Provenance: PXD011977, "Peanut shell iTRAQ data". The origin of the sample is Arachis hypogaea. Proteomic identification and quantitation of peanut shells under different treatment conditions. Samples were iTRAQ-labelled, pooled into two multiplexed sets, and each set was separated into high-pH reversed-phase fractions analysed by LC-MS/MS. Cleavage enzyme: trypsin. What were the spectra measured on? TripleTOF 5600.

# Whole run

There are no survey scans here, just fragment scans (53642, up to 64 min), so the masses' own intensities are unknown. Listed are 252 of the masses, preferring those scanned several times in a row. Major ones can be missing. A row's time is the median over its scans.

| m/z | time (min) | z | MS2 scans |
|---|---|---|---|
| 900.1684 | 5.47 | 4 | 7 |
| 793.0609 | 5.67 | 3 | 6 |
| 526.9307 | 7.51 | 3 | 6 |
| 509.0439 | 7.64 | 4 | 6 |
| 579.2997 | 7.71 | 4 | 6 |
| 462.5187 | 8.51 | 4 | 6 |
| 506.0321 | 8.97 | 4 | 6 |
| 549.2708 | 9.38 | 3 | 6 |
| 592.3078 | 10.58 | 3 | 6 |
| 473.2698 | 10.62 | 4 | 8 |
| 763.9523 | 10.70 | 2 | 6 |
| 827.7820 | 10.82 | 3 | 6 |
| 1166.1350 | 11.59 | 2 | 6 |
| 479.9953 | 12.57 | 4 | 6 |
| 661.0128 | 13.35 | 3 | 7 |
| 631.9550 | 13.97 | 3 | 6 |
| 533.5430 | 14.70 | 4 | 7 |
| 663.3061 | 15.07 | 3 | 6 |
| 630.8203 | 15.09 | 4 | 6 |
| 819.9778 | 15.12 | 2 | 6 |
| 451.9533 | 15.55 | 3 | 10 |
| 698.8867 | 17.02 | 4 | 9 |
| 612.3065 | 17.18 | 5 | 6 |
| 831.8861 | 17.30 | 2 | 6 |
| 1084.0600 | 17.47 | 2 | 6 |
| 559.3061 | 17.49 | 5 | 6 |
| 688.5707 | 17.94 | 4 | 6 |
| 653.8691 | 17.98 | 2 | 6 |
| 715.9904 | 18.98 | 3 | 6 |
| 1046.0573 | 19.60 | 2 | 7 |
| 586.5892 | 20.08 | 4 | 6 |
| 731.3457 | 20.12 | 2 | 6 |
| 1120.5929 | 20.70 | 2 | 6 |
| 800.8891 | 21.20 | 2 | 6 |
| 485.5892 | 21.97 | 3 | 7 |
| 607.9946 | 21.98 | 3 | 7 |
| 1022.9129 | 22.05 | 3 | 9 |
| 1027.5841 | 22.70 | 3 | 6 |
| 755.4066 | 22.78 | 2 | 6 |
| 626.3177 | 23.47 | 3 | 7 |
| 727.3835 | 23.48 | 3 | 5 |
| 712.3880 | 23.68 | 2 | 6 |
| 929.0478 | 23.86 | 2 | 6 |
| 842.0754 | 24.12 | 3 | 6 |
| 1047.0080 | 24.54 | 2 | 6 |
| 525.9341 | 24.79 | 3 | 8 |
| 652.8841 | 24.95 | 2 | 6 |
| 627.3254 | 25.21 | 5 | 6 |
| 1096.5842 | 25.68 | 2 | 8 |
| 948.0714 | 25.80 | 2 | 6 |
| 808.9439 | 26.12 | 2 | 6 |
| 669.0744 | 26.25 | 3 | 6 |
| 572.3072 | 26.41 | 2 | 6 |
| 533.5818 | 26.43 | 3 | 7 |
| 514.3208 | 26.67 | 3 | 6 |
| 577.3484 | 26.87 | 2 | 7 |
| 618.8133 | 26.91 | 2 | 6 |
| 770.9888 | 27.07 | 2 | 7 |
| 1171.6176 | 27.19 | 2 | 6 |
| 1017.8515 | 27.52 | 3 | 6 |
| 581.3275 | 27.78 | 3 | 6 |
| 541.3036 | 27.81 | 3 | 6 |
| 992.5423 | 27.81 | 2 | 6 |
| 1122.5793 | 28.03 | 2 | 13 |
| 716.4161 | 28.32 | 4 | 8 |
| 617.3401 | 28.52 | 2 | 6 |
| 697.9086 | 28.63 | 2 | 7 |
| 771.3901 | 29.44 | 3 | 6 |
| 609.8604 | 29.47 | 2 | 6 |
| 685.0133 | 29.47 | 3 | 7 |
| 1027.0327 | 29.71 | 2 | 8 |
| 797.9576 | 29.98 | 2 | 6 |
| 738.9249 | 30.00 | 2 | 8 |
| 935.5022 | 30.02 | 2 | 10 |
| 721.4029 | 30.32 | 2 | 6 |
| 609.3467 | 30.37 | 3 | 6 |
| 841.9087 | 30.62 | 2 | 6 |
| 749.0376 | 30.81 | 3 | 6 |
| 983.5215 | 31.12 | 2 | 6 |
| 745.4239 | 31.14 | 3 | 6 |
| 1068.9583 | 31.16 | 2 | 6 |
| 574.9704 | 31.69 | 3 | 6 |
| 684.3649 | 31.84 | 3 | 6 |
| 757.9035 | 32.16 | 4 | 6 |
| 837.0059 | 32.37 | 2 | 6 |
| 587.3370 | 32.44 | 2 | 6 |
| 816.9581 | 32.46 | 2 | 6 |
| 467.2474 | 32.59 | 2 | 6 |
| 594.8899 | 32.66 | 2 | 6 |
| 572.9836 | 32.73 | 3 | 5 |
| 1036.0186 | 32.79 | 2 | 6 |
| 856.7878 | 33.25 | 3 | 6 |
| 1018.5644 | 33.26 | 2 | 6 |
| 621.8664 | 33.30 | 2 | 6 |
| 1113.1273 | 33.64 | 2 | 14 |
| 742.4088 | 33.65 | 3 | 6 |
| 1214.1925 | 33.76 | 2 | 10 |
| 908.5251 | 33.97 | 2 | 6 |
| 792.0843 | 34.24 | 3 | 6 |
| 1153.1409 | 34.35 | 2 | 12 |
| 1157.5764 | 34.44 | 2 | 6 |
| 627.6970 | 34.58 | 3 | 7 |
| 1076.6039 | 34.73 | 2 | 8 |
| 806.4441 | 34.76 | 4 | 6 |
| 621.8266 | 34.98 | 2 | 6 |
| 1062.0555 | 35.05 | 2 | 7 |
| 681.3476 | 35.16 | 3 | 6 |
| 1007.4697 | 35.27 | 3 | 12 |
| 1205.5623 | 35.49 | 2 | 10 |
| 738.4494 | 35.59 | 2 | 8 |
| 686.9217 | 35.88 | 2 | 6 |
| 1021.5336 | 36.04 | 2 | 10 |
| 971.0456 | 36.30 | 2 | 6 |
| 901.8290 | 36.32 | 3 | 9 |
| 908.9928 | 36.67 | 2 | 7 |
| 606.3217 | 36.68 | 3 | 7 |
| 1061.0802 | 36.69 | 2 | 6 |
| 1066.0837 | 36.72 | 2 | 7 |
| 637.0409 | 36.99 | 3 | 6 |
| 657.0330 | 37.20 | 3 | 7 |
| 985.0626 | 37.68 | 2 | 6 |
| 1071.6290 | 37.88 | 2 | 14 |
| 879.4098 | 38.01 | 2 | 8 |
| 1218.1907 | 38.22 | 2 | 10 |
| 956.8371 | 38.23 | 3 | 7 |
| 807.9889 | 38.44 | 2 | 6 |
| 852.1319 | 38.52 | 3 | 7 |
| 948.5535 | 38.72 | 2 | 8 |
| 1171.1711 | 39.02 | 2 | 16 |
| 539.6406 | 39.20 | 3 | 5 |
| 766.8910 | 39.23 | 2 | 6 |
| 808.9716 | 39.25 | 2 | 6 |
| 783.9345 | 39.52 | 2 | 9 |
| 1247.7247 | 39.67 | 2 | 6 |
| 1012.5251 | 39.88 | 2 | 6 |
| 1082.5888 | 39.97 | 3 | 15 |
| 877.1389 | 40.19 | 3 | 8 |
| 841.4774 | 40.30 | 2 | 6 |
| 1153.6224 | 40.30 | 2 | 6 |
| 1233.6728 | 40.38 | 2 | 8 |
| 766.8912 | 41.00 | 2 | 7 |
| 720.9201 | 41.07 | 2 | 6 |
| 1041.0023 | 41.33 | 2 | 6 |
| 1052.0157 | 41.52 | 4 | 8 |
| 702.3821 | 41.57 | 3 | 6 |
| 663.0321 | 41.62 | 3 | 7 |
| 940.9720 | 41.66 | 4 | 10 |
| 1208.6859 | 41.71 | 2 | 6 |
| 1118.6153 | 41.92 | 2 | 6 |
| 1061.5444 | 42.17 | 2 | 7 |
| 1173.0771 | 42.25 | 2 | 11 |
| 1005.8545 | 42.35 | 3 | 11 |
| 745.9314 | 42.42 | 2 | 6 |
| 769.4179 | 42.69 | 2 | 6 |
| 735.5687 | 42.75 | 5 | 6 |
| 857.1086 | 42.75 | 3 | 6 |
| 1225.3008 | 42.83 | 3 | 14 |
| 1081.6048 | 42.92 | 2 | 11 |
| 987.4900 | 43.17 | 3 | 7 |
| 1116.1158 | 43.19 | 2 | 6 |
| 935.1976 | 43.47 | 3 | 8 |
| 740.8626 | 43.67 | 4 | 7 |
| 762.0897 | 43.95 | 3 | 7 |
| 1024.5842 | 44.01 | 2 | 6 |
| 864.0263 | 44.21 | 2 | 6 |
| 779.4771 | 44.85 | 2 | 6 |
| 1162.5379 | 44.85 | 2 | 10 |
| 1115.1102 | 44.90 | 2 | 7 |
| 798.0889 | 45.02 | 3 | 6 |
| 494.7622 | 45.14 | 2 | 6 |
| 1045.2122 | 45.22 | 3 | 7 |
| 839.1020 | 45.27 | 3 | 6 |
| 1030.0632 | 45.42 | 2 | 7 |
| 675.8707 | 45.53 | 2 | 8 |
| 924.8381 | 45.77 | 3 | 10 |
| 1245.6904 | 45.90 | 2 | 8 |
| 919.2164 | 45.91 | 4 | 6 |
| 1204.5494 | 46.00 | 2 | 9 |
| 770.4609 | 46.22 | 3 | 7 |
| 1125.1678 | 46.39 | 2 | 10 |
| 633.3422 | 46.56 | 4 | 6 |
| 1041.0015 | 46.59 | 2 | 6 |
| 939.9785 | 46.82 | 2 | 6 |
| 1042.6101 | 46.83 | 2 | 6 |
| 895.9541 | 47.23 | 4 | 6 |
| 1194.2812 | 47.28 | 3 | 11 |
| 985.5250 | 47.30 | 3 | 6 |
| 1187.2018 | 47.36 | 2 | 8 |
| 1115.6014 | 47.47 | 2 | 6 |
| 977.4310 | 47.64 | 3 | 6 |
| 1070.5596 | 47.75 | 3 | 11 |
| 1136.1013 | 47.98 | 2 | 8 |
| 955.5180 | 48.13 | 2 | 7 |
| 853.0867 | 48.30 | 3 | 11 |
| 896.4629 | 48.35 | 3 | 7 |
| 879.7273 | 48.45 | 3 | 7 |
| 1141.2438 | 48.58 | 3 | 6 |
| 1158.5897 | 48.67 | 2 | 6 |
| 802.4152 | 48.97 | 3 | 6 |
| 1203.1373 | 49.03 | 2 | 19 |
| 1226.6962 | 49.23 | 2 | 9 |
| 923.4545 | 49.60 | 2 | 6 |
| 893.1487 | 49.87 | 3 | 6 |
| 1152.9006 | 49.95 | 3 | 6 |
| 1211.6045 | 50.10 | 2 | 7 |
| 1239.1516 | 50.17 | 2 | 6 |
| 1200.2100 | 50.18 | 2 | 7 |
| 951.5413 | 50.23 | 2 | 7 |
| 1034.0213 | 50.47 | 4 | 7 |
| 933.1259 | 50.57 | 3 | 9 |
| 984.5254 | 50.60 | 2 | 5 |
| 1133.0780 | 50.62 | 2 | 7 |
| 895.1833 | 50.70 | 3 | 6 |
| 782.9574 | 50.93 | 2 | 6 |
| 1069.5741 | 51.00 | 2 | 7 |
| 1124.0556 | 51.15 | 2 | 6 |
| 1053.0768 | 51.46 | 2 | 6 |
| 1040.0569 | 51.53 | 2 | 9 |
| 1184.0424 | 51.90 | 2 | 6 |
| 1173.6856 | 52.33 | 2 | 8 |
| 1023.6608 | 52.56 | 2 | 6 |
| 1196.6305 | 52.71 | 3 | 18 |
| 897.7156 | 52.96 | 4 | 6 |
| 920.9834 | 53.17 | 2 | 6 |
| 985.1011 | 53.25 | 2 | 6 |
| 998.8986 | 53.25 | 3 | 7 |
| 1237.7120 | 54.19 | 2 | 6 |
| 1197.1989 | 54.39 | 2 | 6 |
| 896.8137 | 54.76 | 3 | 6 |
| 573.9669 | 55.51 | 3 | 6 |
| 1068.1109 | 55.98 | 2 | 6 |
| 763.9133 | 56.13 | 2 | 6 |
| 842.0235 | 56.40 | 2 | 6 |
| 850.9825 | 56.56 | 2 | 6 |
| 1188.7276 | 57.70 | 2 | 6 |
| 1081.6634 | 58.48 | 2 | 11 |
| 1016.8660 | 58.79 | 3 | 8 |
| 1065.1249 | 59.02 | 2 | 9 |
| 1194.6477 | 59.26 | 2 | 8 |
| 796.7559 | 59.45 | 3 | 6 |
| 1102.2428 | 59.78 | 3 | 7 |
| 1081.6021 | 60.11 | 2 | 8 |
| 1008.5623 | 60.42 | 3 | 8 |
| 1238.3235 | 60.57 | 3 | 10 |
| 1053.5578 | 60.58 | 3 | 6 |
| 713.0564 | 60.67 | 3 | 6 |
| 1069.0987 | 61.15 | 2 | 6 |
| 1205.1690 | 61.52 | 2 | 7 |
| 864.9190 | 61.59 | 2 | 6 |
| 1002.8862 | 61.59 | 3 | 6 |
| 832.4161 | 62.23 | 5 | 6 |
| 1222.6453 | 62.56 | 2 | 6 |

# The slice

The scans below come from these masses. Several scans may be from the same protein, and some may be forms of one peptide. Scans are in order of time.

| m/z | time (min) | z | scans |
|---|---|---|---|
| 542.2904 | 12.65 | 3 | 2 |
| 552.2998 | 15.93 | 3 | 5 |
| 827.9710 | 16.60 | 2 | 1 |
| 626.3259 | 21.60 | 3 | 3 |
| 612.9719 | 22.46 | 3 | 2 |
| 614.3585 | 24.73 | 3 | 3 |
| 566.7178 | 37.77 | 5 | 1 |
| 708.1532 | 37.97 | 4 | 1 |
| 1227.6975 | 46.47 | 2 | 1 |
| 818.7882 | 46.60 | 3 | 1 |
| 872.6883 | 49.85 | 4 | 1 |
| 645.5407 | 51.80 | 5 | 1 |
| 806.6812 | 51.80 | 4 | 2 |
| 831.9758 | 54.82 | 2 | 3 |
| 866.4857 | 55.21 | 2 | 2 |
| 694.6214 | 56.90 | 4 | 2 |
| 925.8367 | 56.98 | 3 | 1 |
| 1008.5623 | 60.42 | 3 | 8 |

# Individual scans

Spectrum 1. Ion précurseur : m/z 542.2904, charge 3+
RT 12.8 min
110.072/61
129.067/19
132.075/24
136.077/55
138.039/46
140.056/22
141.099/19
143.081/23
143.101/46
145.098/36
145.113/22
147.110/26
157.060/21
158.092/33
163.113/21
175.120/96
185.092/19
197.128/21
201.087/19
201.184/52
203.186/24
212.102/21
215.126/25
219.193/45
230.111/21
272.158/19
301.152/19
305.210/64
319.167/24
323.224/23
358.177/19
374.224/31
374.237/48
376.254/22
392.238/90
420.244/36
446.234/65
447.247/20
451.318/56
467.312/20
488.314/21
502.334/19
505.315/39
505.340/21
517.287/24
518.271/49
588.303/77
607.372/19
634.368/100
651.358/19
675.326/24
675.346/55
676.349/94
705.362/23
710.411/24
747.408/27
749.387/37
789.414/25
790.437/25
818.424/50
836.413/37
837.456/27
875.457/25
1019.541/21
Match: [iTRAQ8plex]-SLEN[Deamidated]SLSAAAAER isolated at M+1
Match probability: 90%
Fragment ions: y1 at 175.120, y4 at 446.234, y6 at 588.303, y7 at 675.346, y9 at 875.457, b1 at 392.238, b3 at 634.368, b4 at 749.387, y1-NH3 at 158.092, y3-NH3 at 358.177, b5-H2O at 818.424, int(SAA-H2O) at 212.102, int(SAA) at 230.111, int(LSA) at 272.158, cleaved tag at 305.210, y7 isotope at 676.349

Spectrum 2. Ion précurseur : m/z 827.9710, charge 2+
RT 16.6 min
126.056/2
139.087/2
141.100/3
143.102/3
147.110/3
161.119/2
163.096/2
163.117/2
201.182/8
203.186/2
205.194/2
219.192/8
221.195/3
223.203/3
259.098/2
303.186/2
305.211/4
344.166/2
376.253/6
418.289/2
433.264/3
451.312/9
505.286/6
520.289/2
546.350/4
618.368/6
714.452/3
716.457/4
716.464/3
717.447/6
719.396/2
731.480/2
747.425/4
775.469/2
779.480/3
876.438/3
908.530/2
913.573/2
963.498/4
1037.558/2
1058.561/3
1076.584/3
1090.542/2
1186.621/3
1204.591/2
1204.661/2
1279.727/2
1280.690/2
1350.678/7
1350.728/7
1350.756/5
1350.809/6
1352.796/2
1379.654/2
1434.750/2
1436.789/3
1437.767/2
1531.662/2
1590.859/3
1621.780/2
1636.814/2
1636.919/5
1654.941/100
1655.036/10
Match: [iTRAQ8plex]-AELEESLQK[iTRAQ8plex]
Match probability: 99%
Fragment ions: y1 at 451.312, y4 at 779.480, y5 at 908.530, y6 at 1037.558, y8 at 1279.727, b1 at 376.253, b2 at 505.286, b3 at 618.368, b4 at 747.425, b6 at 963.498, b7 at 1076.584, b7-H2O at 1058.561, b8-H2O at 1186.621, precursor at 1654.941, cleaved tag at 305.211

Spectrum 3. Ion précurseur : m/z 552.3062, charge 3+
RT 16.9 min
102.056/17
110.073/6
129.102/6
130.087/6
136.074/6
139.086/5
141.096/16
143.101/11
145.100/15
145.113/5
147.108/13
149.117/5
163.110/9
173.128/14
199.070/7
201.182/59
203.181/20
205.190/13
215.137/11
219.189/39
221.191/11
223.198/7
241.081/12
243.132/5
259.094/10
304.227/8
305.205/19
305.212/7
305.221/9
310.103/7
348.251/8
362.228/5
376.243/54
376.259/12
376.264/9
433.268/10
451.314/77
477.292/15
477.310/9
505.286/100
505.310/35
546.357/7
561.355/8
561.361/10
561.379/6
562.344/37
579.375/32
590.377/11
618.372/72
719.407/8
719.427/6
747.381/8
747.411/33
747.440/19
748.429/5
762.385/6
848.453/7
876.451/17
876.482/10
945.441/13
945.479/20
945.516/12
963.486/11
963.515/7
Same neutral mass as scan 2, in a different charge state and at about the same time. Recurring here: that scan's b1, b2, b3, b4, b6 and y1.
Match: [iTRAQ8plex]-AELEESLQK[iTRAQ8plex]
Match probability: 99%
Fragment ions: y1 at 451.314, y2 at 579.375, b1 at 376.243, b2 at 505.286, b3 at 618.372, b4 at 747.411, b5 at 876.451, b6 at 963.486, y2-H2O at 561.361, y2-NH3 at 562.344, b6-H2O at 945.479, a1 at 348.251, a2 at 477.292, a3 at 590.377, a5 at 848.453, int(EL-CO) at 215.137, int(EL) at 243.132, cleaved tag at 305.212

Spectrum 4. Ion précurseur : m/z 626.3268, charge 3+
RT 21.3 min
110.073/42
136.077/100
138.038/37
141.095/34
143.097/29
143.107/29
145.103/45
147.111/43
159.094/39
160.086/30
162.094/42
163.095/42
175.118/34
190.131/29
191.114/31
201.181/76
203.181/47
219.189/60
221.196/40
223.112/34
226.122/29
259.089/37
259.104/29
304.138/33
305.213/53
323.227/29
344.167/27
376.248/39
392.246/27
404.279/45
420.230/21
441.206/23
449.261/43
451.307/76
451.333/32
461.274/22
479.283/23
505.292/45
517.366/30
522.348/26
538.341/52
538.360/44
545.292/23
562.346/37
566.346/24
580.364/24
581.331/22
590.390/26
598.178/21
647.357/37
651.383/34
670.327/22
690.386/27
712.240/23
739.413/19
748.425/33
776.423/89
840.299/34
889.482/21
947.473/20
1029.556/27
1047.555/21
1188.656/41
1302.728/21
Match: [iTRAQ8plex]-LNDEIASYESK[iTRAQ8plex]
Match probability: 98%
Fragment ions: y1 at 451.307, y2 at 538.341, b3 at 647.357, b4 at 776.423, b5 at 889.482, b7 at 1047.555, b7-H2O at 1029.556, imm(Y) at 136.077

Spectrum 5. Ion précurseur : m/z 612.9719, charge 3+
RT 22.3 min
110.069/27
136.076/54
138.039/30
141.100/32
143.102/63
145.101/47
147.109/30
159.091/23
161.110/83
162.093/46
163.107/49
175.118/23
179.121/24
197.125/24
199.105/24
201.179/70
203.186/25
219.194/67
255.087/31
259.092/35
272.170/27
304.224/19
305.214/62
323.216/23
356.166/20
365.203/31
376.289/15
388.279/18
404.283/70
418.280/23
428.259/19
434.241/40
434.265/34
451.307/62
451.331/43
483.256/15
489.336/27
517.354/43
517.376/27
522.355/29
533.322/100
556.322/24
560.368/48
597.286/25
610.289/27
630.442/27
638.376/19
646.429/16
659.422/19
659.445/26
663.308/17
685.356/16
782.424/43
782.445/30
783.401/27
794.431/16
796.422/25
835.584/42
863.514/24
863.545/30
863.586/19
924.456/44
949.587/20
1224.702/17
Match: [iTRAQ8plex]-EVFDEMPEQGVPR
Match probability: 90%
Fragment ions: y1 at 175.118, y2 at 272.170, y4 at 428.259, y5 at 556.322, y6 at 685.356, b2 at 533.322, b5 at 924.456, cleaved tag at 305.214

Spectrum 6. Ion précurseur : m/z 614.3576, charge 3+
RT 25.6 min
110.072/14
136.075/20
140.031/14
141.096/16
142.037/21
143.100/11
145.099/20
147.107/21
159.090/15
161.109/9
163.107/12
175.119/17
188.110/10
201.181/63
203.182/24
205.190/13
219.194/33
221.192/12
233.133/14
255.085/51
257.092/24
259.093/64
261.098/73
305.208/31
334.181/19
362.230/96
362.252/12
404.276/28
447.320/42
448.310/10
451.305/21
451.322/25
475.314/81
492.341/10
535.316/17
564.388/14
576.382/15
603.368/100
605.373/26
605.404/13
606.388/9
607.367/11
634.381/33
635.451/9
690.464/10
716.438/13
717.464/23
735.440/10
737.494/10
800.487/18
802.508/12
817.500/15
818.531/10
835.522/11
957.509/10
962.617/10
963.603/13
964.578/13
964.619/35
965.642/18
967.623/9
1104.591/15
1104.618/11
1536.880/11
Match: no peptide assigned

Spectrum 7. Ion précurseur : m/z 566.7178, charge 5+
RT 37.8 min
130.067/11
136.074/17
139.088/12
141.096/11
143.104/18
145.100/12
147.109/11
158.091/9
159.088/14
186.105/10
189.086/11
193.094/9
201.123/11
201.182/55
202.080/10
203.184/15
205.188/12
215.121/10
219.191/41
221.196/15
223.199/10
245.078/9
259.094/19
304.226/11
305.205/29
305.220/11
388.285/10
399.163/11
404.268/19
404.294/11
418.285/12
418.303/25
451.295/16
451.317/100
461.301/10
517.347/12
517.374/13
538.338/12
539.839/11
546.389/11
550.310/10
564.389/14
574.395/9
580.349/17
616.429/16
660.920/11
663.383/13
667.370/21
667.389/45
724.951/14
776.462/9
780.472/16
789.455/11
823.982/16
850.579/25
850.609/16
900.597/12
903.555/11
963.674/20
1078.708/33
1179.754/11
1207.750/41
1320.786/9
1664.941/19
Match: [iTRAQ8plex]-IK[iTRAQ8plex]IDELQESLNSAISEK[iTRAQ8plex]
Match probability: 99%
Fragment ions: y1 at 451.317, y3 at 667.389, y4 at 780.472, b1 at 418.303, b2 at 850.609, b3 at 963.674, b4 at 1078.708, b5 at 1207.750, b6++ at 660.920, b7++ at 724.951, b9 at 1664.941, b9-H2O++ at 823.982, a5 at 1179.754

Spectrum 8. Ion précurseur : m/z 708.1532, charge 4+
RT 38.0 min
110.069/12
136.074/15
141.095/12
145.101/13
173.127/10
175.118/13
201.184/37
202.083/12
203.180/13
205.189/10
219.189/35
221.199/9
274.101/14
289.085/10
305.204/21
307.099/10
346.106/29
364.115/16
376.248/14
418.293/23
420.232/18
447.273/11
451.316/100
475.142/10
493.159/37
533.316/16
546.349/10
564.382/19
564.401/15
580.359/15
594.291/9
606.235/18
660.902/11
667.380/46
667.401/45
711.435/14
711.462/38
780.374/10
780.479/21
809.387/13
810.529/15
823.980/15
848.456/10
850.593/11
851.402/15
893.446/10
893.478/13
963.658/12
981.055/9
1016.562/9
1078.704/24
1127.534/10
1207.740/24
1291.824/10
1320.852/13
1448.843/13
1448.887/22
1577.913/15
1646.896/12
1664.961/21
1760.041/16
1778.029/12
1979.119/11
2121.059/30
The same neutral mass as scan 7, in a different charge state and at about the same time. Recurring here: that scan's b1, b2, b4, b5, b9, y1, y3 and y4.
Match: [iTRAQ8plex]-IK[iTRAQ8plex]IDELQESLNSAISEK[iTRAQ8plex]
Match probability: 99%
Fragment ions: y1 at 451.316, y2 at 580.359, y3 at 667.401, y4 at 780.479, b1 at 418.293, b2 at 850.593, b4 at 1078.704, b5 at 1207.740, b7 at 1448.887, b8 at 1577.913, b9 at 1664.961, b10 at 1778.029, b12 at 1979.119, b9-H2O++ at 823.980, b10-H2O at 1760.041, b12-H2O++ at 981.055, b13-H2O++ at 1016.562

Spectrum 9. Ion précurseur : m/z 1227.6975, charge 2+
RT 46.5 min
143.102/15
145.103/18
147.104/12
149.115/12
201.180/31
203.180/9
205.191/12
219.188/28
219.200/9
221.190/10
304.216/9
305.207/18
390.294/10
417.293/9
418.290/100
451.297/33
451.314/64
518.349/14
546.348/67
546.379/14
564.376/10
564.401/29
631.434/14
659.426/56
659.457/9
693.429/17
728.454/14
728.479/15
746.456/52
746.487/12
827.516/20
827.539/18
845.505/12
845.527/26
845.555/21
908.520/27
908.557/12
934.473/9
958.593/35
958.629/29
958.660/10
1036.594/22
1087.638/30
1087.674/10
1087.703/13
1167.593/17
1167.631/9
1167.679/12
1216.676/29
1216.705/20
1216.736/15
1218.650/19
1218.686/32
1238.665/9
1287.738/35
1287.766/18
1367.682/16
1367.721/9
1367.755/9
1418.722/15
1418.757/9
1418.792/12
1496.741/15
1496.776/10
Match: [iTRAQ8plex]-LQLSVLEEAMQSQELK[iTRAQ8plex]
Match probability: 99%
Fragment ions: y1 at 451.314, y2 at 564.401, y5 at 908.520, y6 at 1036.594, y7 at 1167.631, y8 at 1238.665, y9 at 1367.721, y10 at 1496.741, b1 at 418.290, b2 at 546.348, b5 at 845.527, b6 at 958.629, b7 at 1087.674, b8 at 1216.705, b9 at 1287.738, b10 at 1418.792, b4-H2O at 728.454, b5-H2O at 827.539, a1 at 390.294, a3 at 631.434, precursor-H2O++ at 1218.686

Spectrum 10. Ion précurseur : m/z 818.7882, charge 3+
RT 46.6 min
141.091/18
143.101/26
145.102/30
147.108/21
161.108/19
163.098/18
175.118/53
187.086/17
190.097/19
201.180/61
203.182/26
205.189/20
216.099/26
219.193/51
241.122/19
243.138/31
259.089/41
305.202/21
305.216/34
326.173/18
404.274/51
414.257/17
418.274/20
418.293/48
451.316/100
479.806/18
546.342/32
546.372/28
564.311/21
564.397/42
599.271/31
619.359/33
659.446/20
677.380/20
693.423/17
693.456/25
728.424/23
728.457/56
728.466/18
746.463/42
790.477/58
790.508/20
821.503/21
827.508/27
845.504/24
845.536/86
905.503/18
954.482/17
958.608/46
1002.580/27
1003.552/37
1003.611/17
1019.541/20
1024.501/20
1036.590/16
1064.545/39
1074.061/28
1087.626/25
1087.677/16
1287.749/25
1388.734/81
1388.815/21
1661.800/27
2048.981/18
The same neutral mass as scan 9, in a different charge state and at about the same time. Recurring here: that scan's b1, b5, b6, b7, b9, y1, y2 and y6.
Match: [iTRAQ8plex]-LQLSVLEEAMQSQELK[iTRAQ8plex]
Match probability: 99%
Fragment ions: y1 at 451.316, y2 at 564.397, y3 at 693.456, y4 at 821.503, y6 at 1036.590, b1 at 418.293, b3 at 659.446, b4 at 746.463, b5 at 845.536, b6 at 958.608, b7 at 1087.677, b9 at 1287.749, b4-H2O at 728.457

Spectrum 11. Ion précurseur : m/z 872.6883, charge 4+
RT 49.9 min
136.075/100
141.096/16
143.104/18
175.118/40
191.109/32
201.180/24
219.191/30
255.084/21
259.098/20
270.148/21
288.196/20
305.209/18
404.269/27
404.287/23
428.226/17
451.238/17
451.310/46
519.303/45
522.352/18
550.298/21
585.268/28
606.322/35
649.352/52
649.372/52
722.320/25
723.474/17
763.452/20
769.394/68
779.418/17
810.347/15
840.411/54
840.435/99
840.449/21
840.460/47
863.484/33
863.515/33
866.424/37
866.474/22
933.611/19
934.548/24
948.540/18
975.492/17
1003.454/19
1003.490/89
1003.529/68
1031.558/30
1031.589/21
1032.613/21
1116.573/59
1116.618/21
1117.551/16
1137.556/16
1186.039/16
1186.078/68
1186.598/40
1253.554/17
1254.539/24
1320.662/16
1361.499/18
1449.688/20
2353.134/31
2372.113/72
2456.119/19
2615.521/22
Match: no reliable match

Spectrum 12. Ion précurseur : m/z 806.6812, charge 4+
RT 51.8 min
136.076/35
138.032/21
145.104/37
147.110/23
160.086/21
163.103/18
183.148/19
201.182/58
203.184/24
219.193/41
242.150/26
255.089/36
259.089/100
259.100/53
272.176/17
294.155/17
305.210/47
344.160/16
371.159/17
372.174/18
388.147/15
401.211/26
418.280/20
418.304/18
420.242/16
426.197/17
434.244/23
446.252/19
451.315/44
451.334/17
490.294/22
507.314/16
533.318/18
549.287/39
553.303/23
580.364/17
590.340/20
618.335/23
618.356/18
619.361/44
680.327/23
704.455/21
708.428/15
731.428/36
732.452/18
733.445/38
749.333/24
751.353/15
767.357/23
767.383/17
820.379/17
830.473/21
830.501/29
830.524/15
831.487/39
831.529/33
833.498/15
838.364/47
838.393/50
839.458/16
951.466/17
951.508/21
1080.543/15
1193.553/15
Match: [iTRAQ8plex]-EDMSALQNLFASTK[iTRAQ8plex]EELQEK[iTRAQ8plex]
Match probability: 90%
Fragment ions: y1 at 451.315, y2 at 580.364, y3 at 708.428, b2 at 549.287, b3 at 680.327, b4 at 767.357, b5 at 838.393, b6 at 951.466, b4-H2O at 749.333, b5-H2O at 820.379

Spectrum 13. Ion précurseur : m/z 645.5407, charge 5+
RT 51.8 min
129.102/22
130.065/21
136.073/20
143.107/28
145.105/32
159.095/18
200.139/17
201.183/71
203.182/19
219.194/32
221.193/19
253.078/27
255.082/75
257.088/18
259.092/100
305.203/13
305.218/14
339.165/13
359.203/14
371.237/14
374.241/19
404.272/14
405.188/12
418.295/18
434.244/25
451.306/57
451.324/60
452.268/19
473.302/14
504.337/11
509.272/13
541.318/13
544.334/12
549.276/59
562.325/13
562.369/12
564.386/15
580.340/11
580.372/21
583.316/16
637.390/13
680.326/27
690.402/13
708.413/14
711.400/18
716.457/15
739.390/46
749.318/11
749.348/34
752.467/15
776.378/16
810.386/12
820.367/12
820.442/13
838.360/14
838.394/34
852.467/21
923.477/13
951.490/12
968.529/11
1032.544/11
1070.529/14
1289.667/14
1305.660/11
The same neutral mass as scan 12, at another charge and at about the same time. Recurring here: scan 12's b2, b3, b5, y1, y2 and y3.
Match: [iTRAQ8plex]-EDMSALQNLFASTK[iTRAQ8plex]EELQEK[iTRAQ8plex]
Match probability: 90%
Fragment ions: y1 at 451.324, y2 at 580.372, y3 at 708.413, b2 at 549.276, b3 at 680.326, b5 at 838.394, b6 at 951.490, y3-H2O at 690.402, b4-H2O at 749.348, b5-H2O at 820.367

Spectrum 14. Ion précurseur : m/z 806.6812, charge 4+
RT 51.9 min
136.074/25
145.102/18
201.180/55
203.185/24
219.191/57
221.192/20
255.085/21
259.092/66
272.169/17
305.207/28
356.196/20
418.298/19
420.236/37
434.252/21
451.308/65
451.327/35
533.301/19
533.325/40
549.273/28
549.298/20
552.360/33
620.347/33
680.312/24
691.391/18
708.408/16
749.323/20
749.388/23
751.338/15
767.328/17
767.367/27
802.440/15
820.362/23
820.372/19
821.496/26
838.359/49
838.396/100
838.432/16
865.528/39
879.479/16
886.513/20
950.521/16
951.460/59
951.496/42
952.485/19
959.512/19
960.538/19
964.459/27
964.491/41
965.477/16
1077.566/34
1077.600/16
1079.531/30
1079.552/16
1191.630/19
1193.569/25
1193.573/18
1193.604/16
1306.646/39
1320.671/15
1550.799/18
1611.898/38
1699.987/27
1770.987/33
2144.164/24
The same precursor as scan 12 and at about the same time. Recurring here: that scan's b3, b4, b5, b6 and y1.
Match: [iTRAQ8plex]-EDMSALQNLFASTK[iTRAQ8plex]EELQEK[iTRAQ8plex]
Match probability: 99%
Fragment ions: y1 at 451.327, y3 at 708.408, y4 at 821.496, y9 at 1699.987, y10 at 1770.987, b1 at 434.252, b2 at 549.273, b3 at 680.312, b4 at 767.367, b5 at 838.396, b6 at 951.460, b7 at 1079.531, b8 at 1193.573, b9 at 1306.646, y3-NH3 at 691.391, y11-H2O++ at 950.521, b5-H2O at 820.372, b16-NH3++ at 1193.604, precursor-NH3++++ at 802.440, cleaved tag at 305.207

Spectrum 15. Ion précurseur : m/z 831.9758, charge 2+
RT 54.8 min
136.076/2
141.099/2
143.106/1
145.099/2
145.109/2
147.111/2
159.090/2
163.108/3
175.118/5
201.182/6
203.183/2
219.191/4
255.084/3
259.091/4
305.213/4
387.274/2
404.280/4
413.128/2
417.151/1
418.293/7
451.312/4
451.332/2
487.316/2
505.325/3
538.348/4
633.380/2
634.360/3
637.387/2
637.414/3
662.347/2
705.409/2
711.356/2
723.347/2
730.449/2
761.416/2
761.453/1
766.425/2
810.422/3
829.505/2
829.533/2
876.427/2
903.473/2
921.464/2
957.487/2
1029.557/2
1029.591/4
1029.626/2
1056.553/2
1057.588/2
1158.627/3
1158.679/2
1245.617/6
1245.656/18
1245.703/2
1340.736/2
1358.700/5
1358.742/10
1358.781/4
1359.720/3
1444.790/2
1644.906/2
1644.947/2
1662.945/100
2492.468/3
Match: [iTRAQ8plex]-LSEAESLLEIVR
Match probability: 99%
Fragment ions: y1 at 175.118, y3 at 387.274, y7 at 829.505, y9 at 1029.591, y10 at 1158.627, y11 at 1245.656, b1 at 418.293, b2 at 505.325, b3 at 634.360, b4 at 705.409, b6 at 921.464, b2-H2O at 487.316, b6-H2O at 903.473, precursor at 1662.945, cleaved tag at 305.213
Likely co-fragmented peptide: [iTRAQ8plex]-FSGDVFVLDTETLEWK[iTRAQ8plex]/3 at m/z 832.11, with y1 at 451.312, b4 at 711.356, b5 at 810.422, b6 at 957.487, b7 at 1056.553

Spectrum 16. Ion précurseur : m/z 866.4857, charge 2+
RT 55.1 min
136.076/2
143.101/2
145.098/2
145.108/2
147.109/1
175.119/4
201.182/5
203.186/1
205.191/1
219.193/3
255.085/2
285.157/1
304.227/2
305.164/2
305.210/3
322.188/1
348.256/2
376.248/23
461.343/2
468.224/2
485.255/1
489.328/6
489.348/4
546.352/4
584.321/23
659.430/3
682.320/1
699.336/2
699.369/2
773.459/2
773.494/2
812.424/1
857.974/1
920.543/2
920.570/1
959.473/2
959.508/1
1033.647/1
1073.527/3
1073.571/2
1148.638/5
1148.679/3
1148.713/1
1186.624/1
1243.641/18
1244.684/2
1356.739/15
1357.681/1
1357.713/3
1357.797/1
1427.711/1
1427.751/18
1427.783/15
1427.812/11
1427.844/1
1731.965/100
Match: [iTRAQ8plex]-AIGLNFIDVYFR
Match probability: 99%
Fragment ions: y1 at 175.119, y2 at 322.188, y3 at 485.255, y4 at 584.321, y5 at 699.336, y6 at 812.424, y7 at 959.508, y8 at 1073.527, y9 at 1186.624, y10 at 1243.641, y11 at 1356.739, b1 at 376.248, b2 at 489.328, b3 at 546.352, b4 at 659.430, b5 at 773.494, b6 at 920.543, b7 at 1033.647, b8 at 1148.679, y2-NH3 at 305.164, y3-NH3 at 468.224, y5-NH3 at 682.320, a1 at 348.256, a2 at 461.343, precursor-NH3++ at 857.974, precursor at 1731.965, int(GLN) at 285.157, imm(Y) at 136.076, cleaved tag at 305.210

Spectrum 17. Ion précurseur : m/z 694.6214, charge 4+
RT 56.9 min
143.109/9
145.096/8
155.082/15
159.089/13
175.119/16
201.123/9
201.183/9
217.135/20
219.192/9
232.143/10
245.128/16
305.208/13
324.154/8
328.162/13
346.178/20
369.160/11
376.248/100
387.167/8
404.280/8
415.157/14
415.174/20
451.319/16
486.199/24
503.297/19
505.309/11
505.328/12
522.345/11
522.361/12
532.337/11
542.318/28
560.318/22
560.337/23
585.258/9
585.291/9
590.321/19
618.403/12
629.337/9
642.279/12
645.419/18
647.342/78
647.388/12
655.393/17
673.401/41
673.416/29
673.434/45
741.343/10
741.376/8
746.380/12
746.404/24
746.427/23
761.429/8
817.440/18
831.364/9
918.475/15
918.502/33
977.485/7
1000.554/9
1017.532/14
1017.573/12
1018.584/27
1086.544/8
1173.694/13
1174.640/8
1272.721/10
Match: [iTRAQ8plex]-APSLPFTPGMEAVGVVTAVGSGLTGR
Match probability: 99%
Fragment ions: y1 at 175.119, y2 at 232.143, y5 at 503.297, y6 at 590.321, y7 at 647.342, y8 at 746.427, y9 at 817.440, y10 at 918.502, y11 at 1017.573, y14 at 1272.721, b1 at 376.248, b3 at 560.337, b4 at 673.416, b7 at 1018.584, y7-H2O at 629.337, y11-NH3 at 1000.554, b3-H2O at 542.318, a3 at 532.337, a4 at 645.419, int(PG) at 155.082, int(SL) at 201.123, int(PF-CO) at 217.135, int(PF) at 245.128, int(PFT) at 346.178, int(TPGM) at 387.167, int(PGMEA) at 486.199

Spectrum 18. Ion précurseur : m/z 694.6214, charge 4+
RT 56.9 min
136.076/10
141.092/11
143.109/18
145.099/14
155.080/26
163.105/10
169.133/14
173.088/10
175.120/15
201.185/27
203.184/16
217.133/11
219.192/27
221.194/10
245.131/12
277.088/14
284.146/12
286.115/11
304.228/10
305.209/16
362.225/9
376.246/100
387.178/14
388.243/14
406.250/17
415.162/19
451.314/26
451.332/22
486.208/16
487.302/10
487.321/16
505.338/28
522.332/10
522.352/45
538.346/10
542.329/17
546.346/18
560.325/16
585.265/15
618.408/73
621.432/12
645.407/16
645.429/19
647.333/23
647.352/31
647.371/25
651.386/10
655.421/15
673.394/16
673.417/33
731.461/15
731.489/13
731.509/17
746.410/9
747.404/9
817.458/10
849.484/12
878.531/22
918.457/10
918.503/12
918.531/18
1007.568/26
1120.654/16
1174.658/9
The same precursor as scan 17 and at about the same time. Shared peaks include scan 17's b1, b3, b4, y1, y7, y8, y9 and y10.
Match: [iTRAQ8plex]-APSLPFTPGMEAVGVVTAVGSGLTGR
Match probability: 90%
Fragment ions: y1 at 175.120, y7 at 647.352, y8 at 746.410, y9 at 817.458, y10 at 918.503, b1 at 376.246, b3 at 560.325, b4 at 673.417, b3-H2O at 542.329, b4-H2O at 655.421, int(PGME) at 415.162

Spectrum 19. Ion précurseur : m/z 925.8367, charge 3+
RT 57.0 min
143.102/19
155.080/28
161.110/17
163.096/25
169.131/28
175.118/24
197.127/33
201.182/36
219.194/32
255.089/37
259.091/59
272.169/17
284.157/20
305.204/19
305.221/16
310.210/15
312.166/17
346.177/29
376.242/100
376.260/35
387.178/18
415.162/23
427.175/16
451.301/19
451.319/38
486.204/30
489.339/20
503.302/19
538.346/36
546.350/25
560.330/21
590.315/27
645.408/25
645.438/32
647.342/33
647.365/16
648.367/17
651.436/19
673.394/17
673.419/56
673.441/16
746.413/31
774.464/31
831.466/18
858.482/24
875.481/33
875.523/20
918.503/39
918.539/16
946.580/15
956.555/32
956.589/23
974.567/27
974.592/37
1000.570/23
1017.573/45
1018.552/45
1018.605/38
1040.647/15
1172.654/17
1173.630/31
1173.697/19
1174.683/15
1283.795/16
Same neutral mass as scan 17, at another charge and at about the same time. Shared peaks include scan 17's b7, y1, y5, y6, y7, y8, y10 and y11.
Match: [iTRAQ8plex]-APSLPFTPGMEAVGVVTAVGSGLTGR
Match probability: 90%
Fragment ions: y1 at 175.118, y5 at 503.302, y6 at 590.315, y7 at 647.342, y8 at 746.413, y10 at 918.503, y11 at 1017.573, b3 at 560.330, b4 at 673.419, b7 at 1018.605, b9 at 1172.654, b7-H2O at 1000.570, int(PFT) at 346.177, int(PGME) at 415.162, int(PGMEA) at 486.204

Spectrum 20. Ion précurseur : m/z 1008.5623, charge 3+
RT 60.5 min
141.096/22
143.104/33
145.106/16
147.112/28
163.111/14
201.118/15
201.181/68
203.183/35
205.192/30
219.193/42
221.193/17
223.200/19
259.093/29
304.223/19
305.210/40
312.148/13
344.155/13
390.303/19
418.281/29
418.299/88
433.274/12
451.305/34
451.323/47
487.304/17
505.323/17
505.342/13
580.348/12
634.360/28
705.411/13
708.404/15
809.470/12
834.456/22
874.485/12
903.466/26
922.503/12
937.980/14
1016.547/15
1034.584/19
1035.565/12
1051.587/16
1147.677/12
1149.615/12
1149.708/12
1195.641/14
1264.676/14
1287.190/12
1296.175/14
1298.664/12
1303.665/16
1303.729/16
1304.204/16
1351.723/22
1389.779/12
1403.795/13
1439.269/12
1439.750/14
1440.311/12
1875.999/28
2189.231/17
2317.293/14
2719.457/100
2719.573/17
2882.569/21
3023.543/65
Compared with scan 15, the neutral mass is about 1360.73 Da heavier. Recurring here: that scan's b1, b2, b3 and b4.
Match: [iTRAQ8plex]-LSEAESLLEIVRDDLNLTQEK[iTRAQ8plex]
Match probability: 99%
Fragment ions: y1 at 451.323, y4 at 809.470, y12++ at 874.485, y18++ at 1195.641, b1 at 418.299, b2 at 505.323, b3 at 634.360, b4 at 705.411, b5 at 834.456, b7 at 1034.584, b10 at 1389.779, b16++ at 1051.587, b20++ at 1287.190, b6-H2O at 903.466, b7-H2O at 1016.547, b18-H2O++ at 1149.615, a1 at 390.303

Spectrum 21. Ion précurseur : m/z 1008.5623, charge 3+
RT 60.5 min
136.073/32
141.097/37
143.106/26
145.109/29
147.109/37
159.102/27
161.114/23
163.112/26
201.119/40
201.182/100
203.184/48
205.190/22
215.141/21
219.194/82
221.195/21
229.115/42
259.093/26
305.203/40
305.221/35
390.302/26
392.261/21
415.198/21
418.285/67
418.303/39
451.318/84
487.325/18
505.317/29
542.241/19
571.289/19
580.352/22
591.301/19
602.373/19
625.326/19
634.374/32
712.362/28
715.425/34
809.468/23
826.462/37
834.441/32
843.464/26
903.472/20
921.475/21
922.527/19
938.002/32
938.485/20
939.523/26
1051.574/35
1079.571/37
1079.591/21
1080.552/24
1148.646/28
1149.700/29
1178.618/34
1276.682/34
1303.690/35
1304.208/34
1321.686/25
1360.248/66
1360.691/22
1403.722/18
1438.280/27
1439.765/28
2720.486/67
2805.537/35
Same precursor as scan 20 and at about the same time. Shared peaks include that scan's b1, b3, b5, b16++, y1 and y4.
Match: [iTRAQ8plex]-LSEAESLLEIVRDDLNLTQEK[iTRAQ8plex]
Match probability: 99%
Fragment ions: y1 at 451.318, y2 at 580.352, y4 at 809.468, y7 at 1149.700, y20++ at 1303.690, b1 at 418.303, b3 at 634.374, b5 at 834.441, b6 at 921.475, b9 at 1276.682, b14++ at 938.002, b16++ at 1051.574, b2-H2O at 487.325, b6-H2O at 903.472, a1 at 390.302

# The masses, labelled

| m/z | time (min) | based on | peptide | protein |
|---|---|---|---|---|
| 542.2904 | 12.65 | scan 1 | [iTRAQ8plex]-SLEN[Deamidated]SLSAAAAER isolated at M+1 | WIT1/2 N-terminal helical bundle domain-containing protein (A0A445E2K3) |
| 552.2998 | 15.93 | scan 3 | [iTRAQ8plex]-AELEESLQK[iTRAQ8plex] | WIT1/2 N-terminal helical bundle domain-containing protein (A0A445E2K3) |
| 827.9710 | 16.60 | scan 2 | [iTRAQ8plex]-AELEESLQK[iTRAQ8plex] | WIT1/2 N-terminal helical bundle domain-containing protein (A0A445E2K3) |
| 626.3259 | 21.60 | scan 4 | [iTRAQ8plex]-LNDEIASYESK[iTRAQ8plex] | WIT1/2 N-terminal helical bundle domain-containing protein (A0A445E2K3) |
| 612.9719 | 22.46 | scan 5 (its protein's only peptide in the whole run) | [iTRAQ8plex]-EVFDEMPEQGVPR | Smr domain-containing protein (A0A445B0D7) (rests on one peptide) |
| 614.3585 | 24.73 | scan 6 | unassigned | - |
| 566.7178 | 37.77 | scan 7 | [iTRAQ8plex]-IK[iTRAQ8plex]IDELQESLNSAISEK[iTRAQ8plex] | WIT1/2 N-terminal helical bundle domain-containing protein (A0A445E2K3) |
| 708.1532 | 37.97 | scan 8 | [iTRAQ8plex]-IK[iTRAQ8plex]IDELQESLNSAISEK[iTRAQ8plex] | WIT1/2 N-terminal helical bundle domain-containing protein (A0A445E2K3) |
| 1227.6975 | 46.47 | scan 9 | [iTRAQ8plex]-LQLSVLEEAMQSQELK[iTRAQ8plex] | WIT1/2 N-terminal helical bundle domain-containing protein (A0A445E2K3) |
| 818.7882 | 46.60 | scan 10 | [iTRAQ8plex]-LQLSVLEEAMQSQELK[iTRAQ8plex] | WIT1/2 N-terminal helical bundle domain-containing protein (A0A445E2K3) |
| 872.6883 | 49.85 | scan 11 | unassigned | - |
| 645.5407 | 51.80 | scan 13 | [iTRAQ8plex]-EDMSALQNLFASTK[iTRAQ8plex]EELQEK[iTRAQ8plex] | WIT1/2 N-terminal helical bundle domain-containing protein (A0A445E2K3) |
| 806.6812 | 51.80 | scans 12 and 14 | [iTRAQ8plex]-EDMSALQNLFASTK[iTRAQ8plex]EELQEK[iTRAQ8plex] | WIT1/2 N-terminal helical bundle domain-containing protein (A0A445E2K3) |
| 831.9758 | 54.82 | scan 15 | [iTRAQ8plex]-LSEAESLLEIVR | WIT1/2 N-terminal helical bundle domain-containing protein (A0A445E2K3) |
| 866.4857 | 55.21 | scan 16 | [iTRAQ8plex]-AIGLNFIDVYFR | Probable quinone oxidoreductase (A0A444XYM4) |
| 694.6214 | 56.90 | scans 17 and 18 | [iTRAQ8plex]-APSLPFTPGMEAVGVVTAVGSGLTGR | Probable quinone oxidoreductase (A0A444XYM4) |
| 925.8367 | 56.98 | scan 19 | [iTRAQ8plex]-APSLPFTPGMEAVGVVTAVGSGLTGR | Probable quinone oxidoreductase (A0A444XYM4) |
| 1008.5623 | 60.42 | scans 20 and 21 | [iTRAQ8plex]-LSEAESLLEIVRDDLNLTQEK[iTRAQ8plex] | WIT1/2 N-terminal helical bundle domain-containing protein (A0A445E2K3) |

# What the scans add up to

- Scans 1, 2, 3, 4, 7, 8, 9, 10, 12, 13, 14, 15, 20 and 21: 8 peptides of WIT1/2 N-terminal helical bundle domain-containing protein (Ahy_A03g016214, A0A445E2K3). These scans cover residues 150-165, 324-343, 692-704, 718-738, 888-904, 993-1001 and 1033-1043 of its 1357 residues.
- Scans 16, 17, 18 and 19: 2 peptides of Probable quinone oxidoreductase (Ahy_B08g089706, A0A444XYM4). These scans cover residues 88-99 and 105-130 of its 370 residues.